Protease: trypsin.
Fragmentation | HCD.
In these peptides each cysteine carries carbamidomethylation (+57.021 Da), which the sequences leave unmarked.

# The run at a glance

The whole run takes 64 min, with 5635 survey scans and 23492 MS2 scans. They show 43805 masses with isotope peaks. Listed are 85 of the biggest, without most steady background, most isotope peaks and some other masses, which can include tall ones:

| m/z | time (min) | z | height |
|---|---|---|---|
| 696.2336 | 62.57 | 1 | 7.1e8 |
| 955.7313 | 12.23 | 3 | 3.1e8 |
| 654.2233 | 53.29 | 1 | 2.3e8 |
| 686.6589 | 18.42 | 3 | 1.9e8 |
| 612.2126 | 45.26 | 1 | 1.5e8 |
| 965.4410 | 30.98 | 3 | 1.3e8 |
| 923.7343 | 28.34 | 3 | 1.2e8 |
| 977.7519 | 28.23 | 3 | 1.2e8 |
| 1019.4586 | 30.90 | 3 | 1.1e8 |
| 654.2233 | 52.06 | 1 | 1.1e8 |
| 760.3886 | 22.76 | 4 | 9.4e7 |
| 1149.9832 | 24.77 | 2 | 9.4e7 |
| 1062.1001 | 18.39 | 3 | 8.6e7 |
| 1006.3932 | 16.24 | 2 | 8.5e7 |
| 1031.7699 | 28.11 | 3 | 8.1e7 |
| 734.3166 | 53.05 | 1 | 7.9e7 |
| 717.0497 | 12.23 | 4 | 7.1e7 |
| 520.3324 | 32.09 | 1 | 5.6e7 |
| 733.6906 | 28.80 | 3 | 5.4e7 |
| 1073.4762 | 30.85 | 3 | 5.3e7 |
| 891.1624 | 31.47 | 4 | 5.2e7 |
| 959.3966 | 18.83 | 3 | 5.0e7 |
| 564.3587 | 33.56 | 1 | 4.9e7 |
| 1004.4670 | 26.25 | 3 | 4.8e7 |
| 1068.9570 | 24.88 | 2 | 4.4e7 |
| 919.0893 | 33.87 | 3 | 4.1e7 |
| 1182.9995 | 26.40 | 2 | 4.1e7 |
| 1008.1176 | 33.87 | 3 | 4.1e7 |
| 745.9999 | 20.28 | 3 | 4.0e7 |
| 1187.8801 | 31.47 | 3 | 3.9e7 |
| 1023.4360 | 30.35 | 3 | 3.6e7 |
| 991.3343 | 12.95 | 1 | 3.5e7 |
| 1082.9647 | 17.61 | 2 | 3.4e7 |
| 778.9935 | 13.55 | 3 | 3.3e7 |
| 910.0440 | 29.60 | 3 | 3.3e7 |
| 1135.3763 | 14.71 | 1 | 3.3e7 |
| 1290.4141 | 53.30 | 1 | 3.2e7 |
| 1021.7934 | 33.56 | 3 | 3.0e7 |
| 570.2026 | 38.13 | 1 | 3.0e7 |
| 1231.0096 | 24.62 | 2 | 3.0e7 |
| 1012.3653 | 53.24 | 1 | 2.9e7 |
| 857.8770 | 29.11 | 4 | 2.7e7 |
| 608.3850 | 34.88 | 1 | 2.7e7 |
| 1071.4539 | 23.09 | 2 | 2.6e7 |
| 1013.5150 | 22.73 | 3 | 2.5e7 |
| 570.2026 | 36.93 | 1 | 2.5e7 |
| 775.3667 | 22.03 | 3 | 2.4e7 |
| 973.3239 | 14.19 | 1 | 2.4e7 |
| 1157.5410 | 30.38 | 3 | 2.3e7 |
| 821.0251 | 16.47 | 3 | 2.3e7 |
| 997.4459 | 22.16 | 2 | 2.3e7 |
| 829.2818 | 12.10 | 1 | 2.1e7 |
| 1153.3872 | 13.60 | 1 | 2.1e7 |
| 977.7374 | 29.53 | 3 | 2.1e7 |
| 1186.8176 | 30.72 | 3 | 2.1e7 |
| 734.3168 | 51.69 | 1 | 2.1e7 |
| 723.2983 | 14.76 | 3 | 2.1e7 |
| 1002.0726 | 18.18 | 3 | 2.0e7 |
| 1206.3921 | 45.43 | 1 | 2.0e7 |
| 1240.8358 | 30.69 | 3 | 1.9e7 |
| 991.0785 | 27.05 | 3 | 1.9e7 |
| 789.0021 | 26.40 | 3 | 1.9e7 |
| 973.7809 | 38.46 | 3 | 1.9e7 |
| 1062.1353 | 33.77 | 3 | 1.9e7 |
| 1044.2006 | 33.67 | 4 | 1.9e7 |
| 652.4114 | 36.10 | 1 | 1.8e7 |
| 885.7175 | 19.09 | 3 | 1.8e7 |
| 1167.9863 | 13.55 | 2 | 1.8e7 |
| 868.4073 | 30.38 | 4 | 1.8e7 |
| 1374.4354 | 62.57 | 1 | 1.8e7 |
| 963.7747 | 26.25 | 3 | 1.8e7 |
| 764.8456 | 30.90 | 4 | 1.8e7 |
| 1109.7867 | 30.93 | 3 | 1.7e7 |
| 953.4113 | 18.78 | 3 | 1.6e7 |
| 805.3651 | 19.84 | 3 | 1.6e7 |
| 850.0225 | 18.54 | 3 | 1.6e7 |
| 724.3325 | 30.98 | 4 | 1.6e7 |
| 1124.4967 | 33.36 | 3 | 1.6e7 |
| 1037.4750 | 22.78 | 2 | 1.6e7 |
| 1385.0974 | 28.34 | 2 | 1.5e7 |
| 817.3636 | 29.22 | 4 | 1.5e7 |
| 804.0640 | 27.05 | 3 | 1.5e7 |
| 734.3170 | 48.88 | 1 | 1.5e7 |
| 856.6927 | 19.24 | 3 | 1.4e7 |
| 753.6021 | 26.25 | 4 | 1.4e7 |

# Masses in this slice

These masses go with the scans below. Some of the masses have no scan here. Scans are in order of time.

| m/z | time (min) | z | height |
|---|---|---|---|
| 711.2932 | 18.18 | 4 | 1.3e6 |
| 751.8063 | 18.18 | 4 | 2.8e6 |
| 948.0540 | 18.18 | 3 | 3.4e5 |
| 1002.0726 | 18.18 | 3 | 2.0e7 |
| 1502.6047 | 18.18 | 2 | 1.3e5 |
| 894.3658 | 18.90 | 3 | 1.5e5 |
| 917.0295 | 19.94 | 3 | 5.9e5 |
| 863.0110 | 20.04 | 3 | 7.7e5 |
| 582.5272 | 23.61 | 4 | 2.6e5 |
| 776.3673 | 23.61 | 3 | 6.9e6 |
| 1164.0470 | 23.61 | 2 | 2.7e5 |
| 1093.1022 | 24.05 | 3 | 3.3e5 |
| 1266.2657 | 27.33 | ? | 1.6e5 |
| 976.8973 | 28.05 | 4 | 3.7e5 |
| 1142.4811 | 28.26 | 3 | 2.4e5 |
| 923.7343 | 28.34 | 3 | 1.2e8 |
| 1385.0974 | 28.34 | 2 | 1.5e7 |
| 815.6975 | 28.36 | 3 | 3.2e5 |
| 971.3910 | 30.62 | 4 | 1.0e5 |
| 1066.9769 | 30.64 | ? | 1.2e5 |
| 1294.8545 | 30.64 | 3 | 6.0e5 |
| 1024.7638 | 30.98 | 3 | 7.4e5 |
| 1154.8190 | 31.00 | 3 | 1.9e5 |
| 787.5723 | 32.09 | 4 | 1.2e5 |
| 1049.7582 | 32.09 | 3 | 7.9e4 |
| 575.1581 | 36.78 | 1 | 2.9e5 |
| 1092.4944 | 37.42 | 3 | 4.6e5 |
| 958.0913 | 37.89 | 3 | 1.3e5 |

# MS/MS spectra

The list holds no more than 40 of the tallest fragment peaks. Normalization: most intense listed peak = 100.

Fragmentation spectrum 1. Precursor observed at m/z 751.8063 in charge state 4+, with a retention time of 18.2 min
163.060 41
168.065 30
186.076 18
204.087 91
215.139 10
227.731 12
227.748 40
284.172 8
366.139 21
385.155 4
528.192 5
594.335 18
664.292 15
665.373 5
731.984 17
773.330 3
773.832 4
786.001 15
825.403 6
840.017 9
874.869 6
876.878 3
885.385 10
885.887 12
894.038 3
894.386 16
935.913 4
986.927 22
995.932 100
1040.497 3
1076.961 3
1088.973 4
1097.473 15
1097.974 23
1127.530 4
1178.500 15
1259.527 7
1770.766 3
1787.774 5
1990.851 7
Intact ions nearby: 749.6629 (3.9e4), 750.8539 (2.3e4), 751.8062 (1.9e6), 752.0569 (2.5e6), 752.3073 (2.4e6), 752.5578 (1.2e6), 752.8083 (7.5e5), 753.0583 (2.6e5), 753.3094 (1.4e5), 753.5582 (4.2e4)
Best candidate: EICSGN(HexNAc2Hex5)SSQCAPNVHK
Estimated probability: 90%
Alternative assignments: -
Peak labels:
284.17: y2
594.34: y5
665.37: y6
825.40: y7
1040.50: y9
1127.53: y10
773.33: y14^2
385.16: b3-18
215.14: a2
168.07: HexNAc-2H2O
186.08: HexNAc-H2O
204.09: HexNAc
366.14: HexHexNAc
528.19: Hex2HexNAc
664.29: Y1^3
731.98: Y2^3
786.00: Y3^3
840.02: Y4^3
894.04: Y5^3
894.39: Y0^2
995.93: Y1^2
1097.47: Y2^2
1178.50: Y3^2
1259.53: Y4^2
1787.77: Y0
1990.85: Y1
773.83: y14^2 iso1
1097.97: Y2^2 iso1

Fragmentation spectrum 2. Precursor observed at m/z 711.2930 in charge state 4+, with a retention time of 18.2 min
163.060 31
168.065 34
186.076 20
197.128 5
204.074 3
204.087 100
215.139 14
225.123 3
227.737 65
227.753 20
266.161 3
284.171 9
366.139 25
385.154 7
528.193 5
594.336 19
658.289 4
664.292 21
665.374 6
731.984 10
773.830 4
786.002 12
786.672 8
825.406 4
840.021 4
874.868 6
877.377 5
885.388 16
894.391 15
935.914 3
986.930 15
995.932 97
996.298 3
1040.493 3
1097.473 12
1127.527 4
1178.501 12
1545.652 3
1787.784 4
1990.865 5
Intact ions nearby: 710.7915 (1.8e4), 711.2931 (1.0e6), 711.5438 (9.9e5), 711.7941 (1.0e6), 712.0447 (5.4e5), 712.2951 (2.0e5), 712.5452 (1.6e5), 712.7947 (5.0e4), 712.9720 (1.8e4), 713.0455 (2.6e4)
Best candidate: EICSGN(HexNAc2Hex4)SSQCAPNVHK
Estimated probability: 90%
Alternative assignments: -
Peak labels:
284.17: y2
594.34: y5
665.37: y6
825.41: y7
1040.49: y9
1127.53: y10
1545.65: y14
266.16: y2-18
225.12: b2-18
385.15: b3-18
215.14: a2
168.07: HexNAc-2H2O
186.08: HexNAc-H2O
204.09: HexNAc
366.14: HexHexNAc
528.19: Hex2HexNAc
664.29: Y1^3
731.98: Y2^3
786.00: Y3^3
840.02: Y4^3
894.39: Y0^2
995.93: Y1^2
1097.47: Y2^2
1178.50: Y3^2
1787.78: Y0
1990.87: Y1

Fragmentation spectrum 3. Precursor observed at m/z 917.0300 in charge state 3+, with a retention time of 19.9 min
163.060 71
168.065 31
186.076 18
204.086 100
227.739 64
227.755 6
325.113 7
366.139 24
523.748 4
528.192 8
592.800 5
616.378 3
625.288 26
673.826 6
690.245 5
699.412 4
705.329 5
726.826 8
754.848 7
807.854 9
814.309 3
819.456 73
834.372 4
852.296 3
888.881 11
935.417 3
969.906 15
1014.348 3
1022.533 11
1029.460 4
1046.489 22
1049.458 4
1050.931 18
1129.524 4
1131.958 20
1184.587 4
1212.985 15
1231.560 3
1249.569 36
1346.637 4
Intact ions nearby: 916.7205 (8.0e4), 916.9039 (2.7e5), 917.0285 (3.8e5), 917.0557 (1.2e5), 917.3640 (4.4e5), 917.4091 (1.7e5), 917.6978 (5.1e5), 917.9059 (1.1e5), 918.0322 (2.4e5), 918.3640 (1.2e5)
Best candidate: unidentified

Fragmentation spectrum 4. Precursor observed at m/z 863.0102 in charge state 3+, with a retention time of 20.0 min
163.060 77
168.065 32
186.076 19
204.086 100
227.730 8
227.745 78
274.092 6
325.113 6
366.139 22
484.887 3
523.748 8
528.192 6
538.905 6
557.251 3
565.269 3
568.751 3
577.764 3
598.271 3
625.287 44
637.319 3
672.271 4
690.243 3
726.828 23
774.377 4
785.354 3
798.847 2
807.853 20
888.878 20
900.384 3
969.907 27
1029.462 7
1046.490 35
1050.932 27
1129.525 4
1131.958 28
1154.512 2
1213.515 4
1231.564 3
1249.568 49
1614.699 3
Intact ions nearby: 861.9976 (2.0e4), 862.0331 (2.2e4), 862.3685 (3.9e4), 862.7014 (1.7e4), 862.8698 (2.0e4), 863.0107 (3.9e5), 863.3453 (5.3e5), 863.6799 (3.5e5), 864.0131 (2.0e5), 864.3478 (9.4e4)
Best candidate: N(HexNAc2Hex7)GTHFDIDK
Estimated probability: 90%
Alternative assignments: -
Peak labels:
637.32: y5
774.38: y6
557.25: b5
672.27: b6
785.35: b7
900.38: b8
168.07: HexNAc-2H2O
186.08: HexNAc-H2O
204.09: HexNAc
366.14: HexHexNAc
484.89: Y2^3
523.75: Y0^2
528.19: Hex2HexNAc
538.91: Y3^3
625.29: Y1^2
726.83: Y2^2
807.85: Y3^2
888.88: Y4^2
969.91: Y5^2
1046.49: Y0
1249.57: Y1
1614.70: Y3

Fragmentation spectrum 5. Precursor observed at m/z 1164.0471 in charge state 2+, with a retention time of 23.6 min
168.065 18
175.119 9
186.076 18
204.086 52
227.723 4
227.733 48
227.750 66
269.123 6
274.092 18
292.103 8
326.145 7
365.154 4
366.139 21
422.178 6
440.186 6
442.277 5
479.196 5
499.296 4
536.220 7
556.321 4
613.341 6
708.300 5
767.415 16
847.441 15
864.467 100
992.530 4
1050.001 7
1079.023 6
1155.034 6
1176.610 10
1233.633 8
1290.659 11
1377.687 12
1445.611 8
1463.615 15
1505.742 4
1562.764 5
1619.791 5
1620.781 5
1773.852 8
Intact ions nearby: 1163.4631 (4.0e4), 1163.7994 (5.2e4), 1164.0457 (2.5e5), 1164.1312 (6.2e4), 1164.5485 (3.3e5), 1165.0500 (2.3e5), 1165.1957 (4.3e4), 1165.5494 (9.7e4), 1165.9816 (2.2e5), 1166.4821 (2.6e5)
Best candidate: GGGGPGGGGPGGGGASGGPSQPPGGGGPGIR
Estimated probability: 99%
Alternative assignments: -
Peak labels:
175.12: y1
442.28: y4
499.30: y5
556.32: y6
613.34: y7
767.42: y9
864.47: y10
992.53: y11
1176.61: y13
1233.63: y14
1290.66: y15
1377.69: y16
1505.74: y18
1562.76: y19
1619.79: y20
1773.85: y22
1050.00: y27^2
326.15: b5
440.19: b7
708.30: b11
1463.62: b21
847.44: y10-17
365.15: b6-18
422.18: b7-18
479.20: b8-18
536.22: b9-18
1445.61: b21-18
1155.03: p-18^2
269.12: internal-GGGP
1620.78: y20 iso1

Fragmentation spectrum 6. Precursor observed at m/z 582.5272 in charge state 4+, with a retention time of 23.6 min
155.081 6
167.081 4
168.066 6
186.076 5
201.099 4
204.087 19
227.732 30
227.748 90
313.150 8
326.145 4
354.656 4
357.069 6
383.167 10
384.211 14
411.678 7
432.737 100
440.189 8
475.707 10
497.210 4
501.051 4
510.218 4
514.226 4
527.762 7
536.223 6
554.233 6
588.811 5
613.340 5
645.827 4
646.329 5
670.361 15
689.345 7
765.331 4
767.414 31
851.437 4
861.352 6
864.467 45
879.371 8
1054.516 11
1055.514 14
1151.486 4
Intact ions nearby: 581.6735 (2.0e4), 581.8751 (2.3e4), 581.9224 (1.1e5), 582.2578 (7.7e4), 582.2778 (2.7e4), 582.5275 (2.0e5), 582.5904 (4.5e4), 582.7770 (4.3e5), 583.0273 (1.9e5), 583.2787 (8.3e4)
The same neutral mass as scan 5, in a different charge state and at about the same time. The peaks in common include scan 5's b5, b7, y7, y9 and y10.
Best candidate: GGGGPGGGGPGGGGASGGPSQPPGGGGPGIR
Estimated probability: 90%
Alternative assignments: -
Peak labels:
613.34: y7
670.36: y8
767.41: y9
384.21: y9^2
864.47: y10
432.74: y10^2
588.81: y13^2
645.83: y15^2
689.35: y16^2
326.15: b5
383.17: b6
440.19: b7
497.21: b8
554.23: b9
765.33: b12
879.37: b14
1151.49: b18
536.22: b9-18
861.35: b14-18
155.08: internal-GP
313.15: internal-PSQ
646.33: y15^2 iso1

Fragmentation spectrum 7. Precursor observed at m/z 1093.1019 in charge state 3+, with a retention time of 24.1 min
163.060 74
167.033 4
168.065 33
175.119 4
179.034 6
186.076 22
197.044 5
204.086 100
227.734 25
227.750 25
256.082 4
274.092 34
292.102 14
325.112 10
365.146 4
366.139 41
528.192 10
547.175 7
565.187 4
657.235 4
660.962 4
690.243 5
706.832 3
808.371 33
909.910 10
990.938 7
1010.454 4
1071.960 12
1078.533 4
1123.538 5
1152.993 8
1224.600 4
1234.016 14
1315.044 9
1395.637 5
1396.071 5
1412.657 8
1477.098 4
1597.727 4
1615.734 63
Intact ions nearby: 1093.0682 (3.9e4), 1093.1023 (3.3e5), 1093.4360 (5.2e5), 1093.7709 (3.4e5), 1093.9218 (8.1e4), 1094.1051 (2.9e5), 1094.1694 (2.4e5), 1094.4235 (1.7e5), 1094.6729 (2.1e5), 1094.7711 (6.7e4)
Best candidate: no peptide assigned

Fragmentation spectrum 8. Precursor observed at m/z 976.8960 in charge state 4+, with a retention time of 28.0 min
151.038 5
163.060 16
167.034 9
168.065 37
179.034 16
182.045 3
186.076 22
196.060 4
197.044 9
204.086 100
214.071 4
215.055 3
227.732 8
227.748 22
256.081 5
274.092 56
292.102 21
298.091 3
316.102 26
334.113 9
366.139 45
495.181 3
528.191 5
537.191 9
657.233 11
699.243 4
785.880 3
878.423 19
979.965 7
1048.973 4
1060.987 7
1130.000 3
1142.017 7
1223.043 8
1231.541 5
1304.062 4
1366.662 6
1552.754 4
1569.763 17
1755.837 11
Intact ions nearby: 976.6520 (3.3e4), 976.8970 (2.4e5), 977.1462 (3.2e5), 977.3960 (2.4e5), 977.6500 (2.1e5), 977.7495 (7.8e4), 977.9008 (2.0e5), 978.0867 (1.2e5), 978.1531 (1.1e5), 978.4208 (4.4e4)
Best candidate: no confident match

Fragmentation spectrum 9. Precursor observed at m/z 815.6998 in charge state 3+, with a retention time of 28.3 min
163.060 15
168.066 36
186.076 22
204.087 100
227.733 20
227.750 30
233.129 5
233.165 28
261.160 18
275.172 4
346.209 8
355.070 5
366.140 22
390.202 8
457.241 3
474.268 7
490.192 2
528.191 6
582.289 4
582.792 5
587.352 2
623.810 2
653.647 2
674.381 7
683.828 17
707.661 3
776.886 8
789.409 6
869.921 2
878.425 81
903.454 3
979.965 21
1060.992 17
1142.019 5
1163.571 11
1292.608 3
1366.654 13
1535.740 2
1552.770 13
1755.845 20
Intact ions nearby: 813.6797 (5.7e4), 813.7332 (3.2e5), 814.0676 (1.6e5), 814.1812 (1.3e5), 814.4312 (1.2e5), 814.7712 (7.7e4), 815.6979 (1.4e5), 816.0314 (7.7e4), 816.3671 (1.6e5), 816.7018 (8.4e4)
Best candidate: FLEPYN(HexNAc2Hex3)DSIQAQK
Estimated probability: 90%
Alternative assignments: -
Peak labels:
275.17: y2
346.21: y3
474.27: y4
587.35: y5
674.38: y6
789.41: y7
903.45: y8
1163.57: y10
582.29: y10^2
1292.61: y11
261.16: b2
390.20: b3
457.24: y4-17
233.17: a2
168.07: HexNAc-2H2O
186.08: HexNAc-H2O
204.09: HexNAc
366.14: HexHexNAc
528.19: Hex2HexNAc
653.65: Y2^3
707.66: Y3^3
776.89: Y0^2
878.43: Y1^2
979.97: Y2^2
1060.99: Y3^2
1142.02: Y4^2
1552.77: Y0
1755.85: Y1
490.19: internal-PYND
582.79: y10^2 iso1

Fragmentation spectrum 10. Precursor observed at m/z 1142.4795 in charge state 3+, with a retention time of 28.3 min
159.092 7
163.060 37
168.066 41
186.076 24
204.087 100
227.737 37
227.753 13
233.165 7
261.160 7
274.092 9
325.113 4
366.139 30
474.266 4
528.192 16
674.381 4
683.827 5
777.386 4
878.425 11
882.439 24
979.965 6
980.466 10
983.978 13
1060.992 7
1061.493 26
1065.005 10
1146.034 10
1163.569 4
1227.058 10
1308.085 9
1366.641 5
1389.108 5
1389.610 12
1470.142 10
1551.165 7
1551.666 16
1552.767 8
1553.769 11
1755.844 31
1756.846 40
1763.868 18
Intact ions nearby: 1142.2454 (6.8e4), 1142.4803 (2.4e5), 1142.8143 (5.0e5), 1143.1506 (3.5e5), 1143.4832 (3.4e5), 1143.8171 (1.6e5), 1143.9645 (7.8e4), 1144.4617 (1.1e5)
Best candidate: FLEPYNDSIQAQK with an N-glycan of about 1873 Da, composition not settled
Estimated probability: 90%
Alternative assignments: -
Peak labels:
474.27: y4
674.38: y6
1163.57: y10
261.16: b2
1061.49: b9-18
1389.61: b12-17
233.17: a2
168.07: HexNAc-2H2O
186.08: HexNAc-H2O
204.09: HexNAc
274.09: NeuAc-H2O
366.14: HexHexNAc
528.19: Hex2HexNAc
878.43: Y1^2
979.97: Y2^2
1060.99: Y3^2
1552.77: Y0
1755.84: Y1
980.47: Y2^2 iso1
1553.77: Y0 iso1
1756.85: Y1 iso1

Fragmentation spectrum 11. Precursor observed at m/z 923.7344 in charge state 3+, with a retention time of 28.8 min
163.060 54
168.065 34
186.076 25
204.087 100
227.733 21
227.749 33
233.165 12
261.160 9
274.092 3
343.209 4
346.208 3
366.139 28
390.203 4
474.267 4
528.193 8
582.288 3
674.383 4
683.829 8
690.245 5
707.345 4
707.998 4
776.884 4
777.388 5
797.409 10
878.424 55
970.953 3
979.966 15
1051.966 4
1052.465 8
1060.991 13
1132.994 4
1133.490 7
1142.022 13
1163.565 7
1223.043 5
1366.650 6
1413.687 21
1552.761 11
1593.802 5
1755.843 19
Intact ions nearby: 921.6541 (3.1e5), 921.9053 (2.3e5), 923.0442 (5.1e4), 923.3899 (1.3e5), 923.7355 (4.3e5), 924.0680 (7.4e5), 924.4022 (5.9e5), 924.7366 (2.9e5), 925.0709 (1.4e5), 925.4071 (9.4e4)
Best candidate: FLEPYN(HexNAc2Hex5)DSIQAQK
Estimated probability: 90%
Alternative assignments: -
Peak labels:
346.21: y3
474.27: y4
674.38: y6
1163.57: y10
582.29: y10^2
261.16: b2
390.20: b3
233.17: a2
168.07: HexNAc-2H2O
186.08: HexNAc-H2O
204.09: HexNAc
366.14: HexHexNAc
528.19: Hex2HexNAc
776.88: Y0^2
878.42: Y1^2
979.97: Y2^2
1060.99: Y3^2
1142.02: Y4^2
1223.04: Y5^2
1552.76: Y0
1755.84: Y1
777.39: Y0^2 iso1

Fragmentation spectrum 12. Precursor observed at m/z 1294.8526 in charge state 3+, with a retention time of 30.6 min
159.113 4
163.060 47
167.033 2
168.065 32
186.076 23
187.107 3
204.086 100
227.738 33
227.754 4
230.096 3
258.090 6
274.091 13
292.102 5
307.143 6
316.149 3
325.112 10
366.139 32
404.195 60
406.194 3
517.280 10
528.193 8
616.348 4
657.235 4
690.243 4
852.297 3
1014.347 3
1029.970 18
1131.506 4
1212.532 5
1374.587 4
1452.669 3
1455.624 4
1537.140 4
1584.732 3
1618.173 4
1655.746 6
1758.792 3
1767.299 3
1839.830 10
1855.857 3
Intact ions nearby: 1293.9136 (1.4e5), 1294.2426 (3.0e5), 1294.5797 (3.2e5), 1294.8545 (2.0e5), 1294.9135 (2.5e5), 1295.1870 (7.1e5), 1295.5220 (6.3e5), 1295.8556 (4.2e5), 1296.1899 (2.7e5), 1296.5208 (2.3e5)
Best candidate: SVEFTSCNDTVVIPCK plus an N-glycan near 2027 Da; its composition is open
Estimated probability: 90%
Alternative assignments: -
Peak labels:
307.14: y2
404.20: y3
517.28: y4
616.35: y5
187.11: b2
316.15: b3
1452.67: b13
159.11: a2
168.07: HexNAc-2H2O
186.08: HexNAc-H2O
204.09: HexNAc
366.14: HexHexNAc
528.19: Hex2HexNAc
1029.97: Y1^2
1131.51: Y2^2
1212.53: Y3^2
1374.59: Y5^2
1855.86: Y0
230.10: internal-PC-28
258.09: internal-PC

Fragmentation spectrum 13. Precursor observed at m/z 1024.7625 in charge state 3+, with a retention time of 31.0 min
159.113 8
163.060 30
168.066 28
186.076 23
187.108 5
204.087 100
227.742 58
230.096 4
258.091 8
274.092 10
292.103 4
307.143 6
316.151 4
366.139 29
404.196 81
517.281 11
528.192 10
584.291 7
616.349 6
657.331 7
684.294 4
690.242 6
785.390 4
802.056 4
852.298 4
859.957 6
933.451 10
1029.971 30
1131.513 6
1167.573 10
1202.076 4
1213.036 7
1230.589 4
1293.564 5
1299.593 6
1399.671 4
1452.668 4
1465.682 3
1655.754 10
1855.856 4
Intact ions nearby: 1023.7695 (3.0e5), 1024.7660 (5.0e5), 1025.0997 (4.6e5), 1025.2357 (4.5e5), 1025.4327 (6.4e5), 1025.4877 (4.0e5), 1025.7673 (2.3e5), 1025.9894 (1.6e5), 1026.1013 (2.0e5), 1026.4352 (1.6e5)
Best candidate: SVEFTSCNDTVVIPCK carrying about 1216 Da of N-glycan of unsettled composition
Estimated probability: 90%
Alternative assignments: -
Peak labels:
307.14: y2
404.20: y3
517.28: y4
616.35: y5
187.11: b2
316.15: b3
1452.67: b13
159.11: a2
168.07: HexNAc-2H2O
186.08: HexNAc-H2O
204.09: HexNAc
366.14: HexHexNAc
528.19: Hex2HexNAc
1029.97: Y1^2
1131.51: Y2^2
1293.56: Y4^2
1855.86: Y0
230.10: internal-PC-28
258.09: internal-PC

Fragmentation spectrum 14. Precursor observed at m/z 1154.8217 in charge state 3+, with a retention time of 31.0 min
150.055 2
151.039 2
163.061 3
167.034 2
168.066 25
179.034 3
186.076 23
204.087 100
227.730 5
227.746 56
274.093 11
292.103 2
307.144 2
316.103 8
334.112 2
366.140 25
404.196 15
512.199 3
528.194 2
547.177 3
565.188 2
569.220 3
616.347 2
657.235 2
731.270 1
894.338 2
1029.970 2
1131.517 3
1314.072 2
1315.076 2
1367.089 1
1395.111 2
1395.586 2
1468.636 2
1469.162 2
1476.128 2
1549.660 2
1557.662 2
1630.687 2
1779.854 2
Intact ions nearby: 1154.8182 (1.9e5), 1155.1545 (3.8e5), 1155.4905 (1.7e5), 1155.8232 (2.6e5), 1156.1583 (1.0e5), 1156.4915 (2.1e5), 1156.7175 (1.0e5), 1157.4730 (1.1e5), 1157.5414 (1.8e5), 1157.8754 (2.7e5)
Best candidate: SVEFTSCNDTVVIPCK with an N-glycan of about 1607 Da, composition not settled
Estimated probability: 90%
Alternative assignments: -
Peak labels:
307.14: y2
404.20: y3
616.35: y5
168.07: HexNAc-2H2O
186.08: HexNAc-H2O
204.09: HexNAc
366.14: HexHexNAc
512.20: HexHexNAcFuc
528.19: Hex2HexNAc
1029.97: Y1^2
1131.52: Y2^2

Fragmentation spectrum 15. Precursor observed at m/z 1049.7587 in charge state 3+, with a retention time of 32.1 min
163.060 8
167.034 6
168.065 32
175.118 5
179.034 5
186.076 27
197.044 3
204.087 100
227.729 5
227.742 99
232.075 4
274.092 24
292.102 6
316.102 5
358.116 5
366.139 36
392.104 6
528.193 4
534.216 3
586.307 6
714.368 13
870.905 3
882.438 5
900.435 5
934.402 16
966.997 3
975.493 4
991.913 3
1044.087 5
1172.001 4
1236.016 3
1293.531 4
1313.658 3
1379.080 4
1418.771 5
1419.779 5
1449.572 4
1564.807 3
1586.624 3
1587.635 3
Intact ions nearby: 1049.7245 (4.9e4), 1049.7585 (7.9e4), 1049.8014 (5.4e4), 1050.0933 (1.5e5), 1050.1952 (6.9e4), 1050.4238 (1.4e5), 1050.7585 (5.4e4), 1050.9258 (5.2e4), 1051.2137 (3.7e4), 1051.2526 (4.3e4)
Best candidate: CACGLDQSCIDPALHCNCDADQPQWR
Estimated probability: 99%
Alternative assignments: -
Peak labels:
175.12: y1
586.31: y4
714.37: y5
900.44: y7
1449.57: y11
1586.62: y12
934.40: y15^2
991.91: y16^2
1172.00: y19^2
1236.02: y20^2
1293.53: y21^2
232.08: b2
392.10: b3
1044.09: p-17^3
1587.64: y12 iso1

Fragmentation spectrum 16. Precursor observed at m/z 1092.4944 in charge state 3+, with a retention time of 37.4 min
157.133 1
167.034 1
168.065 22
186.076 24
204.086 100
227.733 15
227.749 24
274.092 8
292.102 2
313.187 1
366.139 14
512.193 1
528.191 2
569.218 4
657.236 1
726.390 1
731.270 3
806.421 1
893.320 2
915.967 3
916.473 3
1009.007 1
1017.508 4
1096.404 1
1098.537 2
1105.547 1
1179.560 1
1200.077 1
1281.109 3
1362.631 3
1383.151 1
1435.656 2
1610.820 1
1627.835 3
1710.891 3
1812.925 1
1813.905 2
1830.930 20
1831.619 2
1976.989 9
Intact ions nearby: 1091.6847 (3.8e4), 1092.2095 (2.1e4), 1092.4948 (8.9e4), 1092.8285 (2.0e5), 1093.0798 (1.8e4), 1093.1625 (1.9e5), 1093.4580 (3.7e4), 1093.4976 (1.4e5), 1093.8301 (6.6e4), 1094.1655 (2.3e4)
Best candidate: no confident match

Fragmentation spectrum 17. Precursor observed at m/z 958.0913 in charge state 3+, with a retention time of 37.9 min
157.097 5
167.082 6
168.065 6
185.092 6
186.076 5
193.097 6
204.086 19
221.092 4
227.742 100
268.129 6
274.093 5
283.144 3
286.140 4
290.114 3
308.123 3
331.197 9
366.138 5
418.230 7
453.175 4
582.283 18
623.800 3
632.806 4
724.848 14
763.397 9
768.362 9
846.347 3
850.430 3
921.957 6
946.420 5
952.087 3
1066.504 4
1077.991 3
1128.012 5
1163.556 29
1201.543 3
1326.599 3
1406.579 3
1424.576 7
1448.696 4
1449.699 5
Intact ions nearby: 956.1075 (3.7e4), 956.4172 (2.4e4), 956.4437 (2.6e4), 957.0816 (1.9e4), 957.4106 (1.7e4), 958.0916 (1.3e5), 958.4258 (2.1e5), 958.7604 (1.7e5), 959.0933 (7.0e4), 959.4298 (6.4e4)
Best candidate: GYSYFTGSS(ph)PPLSPSTPSESPTFSPSK
Estimated probability: 75%
Alternative assignments: GYSYFTGS(ph)SPPLSPSTPSESPTFSPSK [20%]
Peak labels (best match):
331.20: y3
418.23: y4
763.40: y7
850.43: y8
1066.50: y10
1163.56: y11
582.28: y11^2
632.81: y12^2
1448.70: y14
724.85: y14^2
768.36: y15^2
921.96: y18^2
1128.01: y22^2
1201.54: y23^2
1326.60: y25^2
221.09: b2
308.12: b3
1424.58: b13
157.10: y3-18^2
623.80: y12-18^2
290.11: b3-18
453.18: b4-18
1406.58: b13-18
193.10: a2
952.09: p-18^3
167.08: internal-SP-18
185.09: internal-SP
268.13: internal-PST-18
286.14: internal-PST
1449.70: y14 iso1

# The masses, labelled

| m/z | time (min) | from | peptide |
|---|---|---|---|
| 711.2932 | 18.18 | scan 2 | EICSGN(HexNAc2Hex4)SSQCAPNVHK |
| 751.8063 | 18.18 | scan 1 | EICSGN(HexNAc2Hex5)SSQCAPNVHK |
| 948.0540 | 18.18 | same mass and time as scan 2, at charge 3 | EICSGN(HexNAc2Hex4)SSQCAPNVHK |
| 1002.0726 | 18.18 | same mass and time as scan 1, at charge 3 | EICSGN(HexNAc2Hex5)SSQCAPNVHK |
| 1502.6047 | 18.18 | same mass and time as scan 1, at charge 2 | EICSGN(HexNAc2Hex5)SSQCAPNVHK |
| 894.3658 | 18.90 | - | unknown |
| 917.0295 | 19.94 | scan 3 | unknown |
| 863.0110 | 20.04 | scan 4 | N(HexNAc2Hex7)GTHFDIDK |
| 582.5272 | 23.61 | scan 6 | GGGGPGGGGPGGGGASGGPSQPPGGGGPGIR |
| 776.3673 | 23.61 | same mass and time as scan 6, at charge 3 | GGGGPGGGGPGGGGASGGPSQPPGGGGPGIR |
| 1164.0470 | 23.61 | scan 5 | GGGGPGGGGPGGGGASGGPSQPPGGGGPGIR |
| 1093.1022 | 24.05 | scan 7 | unknown |
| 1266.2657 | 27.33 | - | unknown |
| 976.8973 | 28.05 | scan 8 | unknown |
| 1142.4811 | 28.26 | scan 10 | FLEPYNDSIQAQK plus an N-glycan near 1873 Da; its composition is open |
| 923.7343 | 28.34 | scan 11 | FLEPYN(HexNAc2Hex5)DSIQAQK |
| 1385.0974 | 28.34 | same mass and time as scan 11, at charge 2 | FLEPYN(HexNAc2Hex5)DSIQAQK |
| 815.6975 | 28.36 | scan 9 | FLEPYN(HexNAc2Hex3)DSIQAQK |
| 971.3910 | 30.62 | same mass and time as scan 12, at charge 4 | SVEFTSCNDTVVIPCK carrying about 2027 Da of N-glycan of unsettled composition |
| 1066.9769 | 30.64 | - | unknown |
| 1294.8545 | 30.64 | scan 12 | SVEFTSCNDTVVIPCK, glycosylated (about 2027 Da of glycan, composition uncertain) |
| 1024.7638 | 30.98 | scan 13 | SVEFTSCNDTVVIPCK, glycosylated (about 1216 Da of glycan, composition uncertain) |
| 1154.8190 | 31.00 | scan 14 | SVEFTSCNDTVVIPCK plus an N-glycan near 1607 Da; its composition is open |
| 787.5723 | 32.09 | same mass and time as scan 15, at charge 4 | CACGLDQSCIDPALHCNCDADQPQWR |
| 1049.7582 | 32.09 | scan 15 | CACGLDQSCIDPALHCNCDADQPQWR |
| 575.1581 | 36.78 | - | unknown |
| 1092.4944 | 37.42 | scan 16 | unknown |
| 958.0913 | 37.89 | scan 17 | GYSYFTGSS(ph)PPLSPSTPSESPTFSPSK (site uncertain) |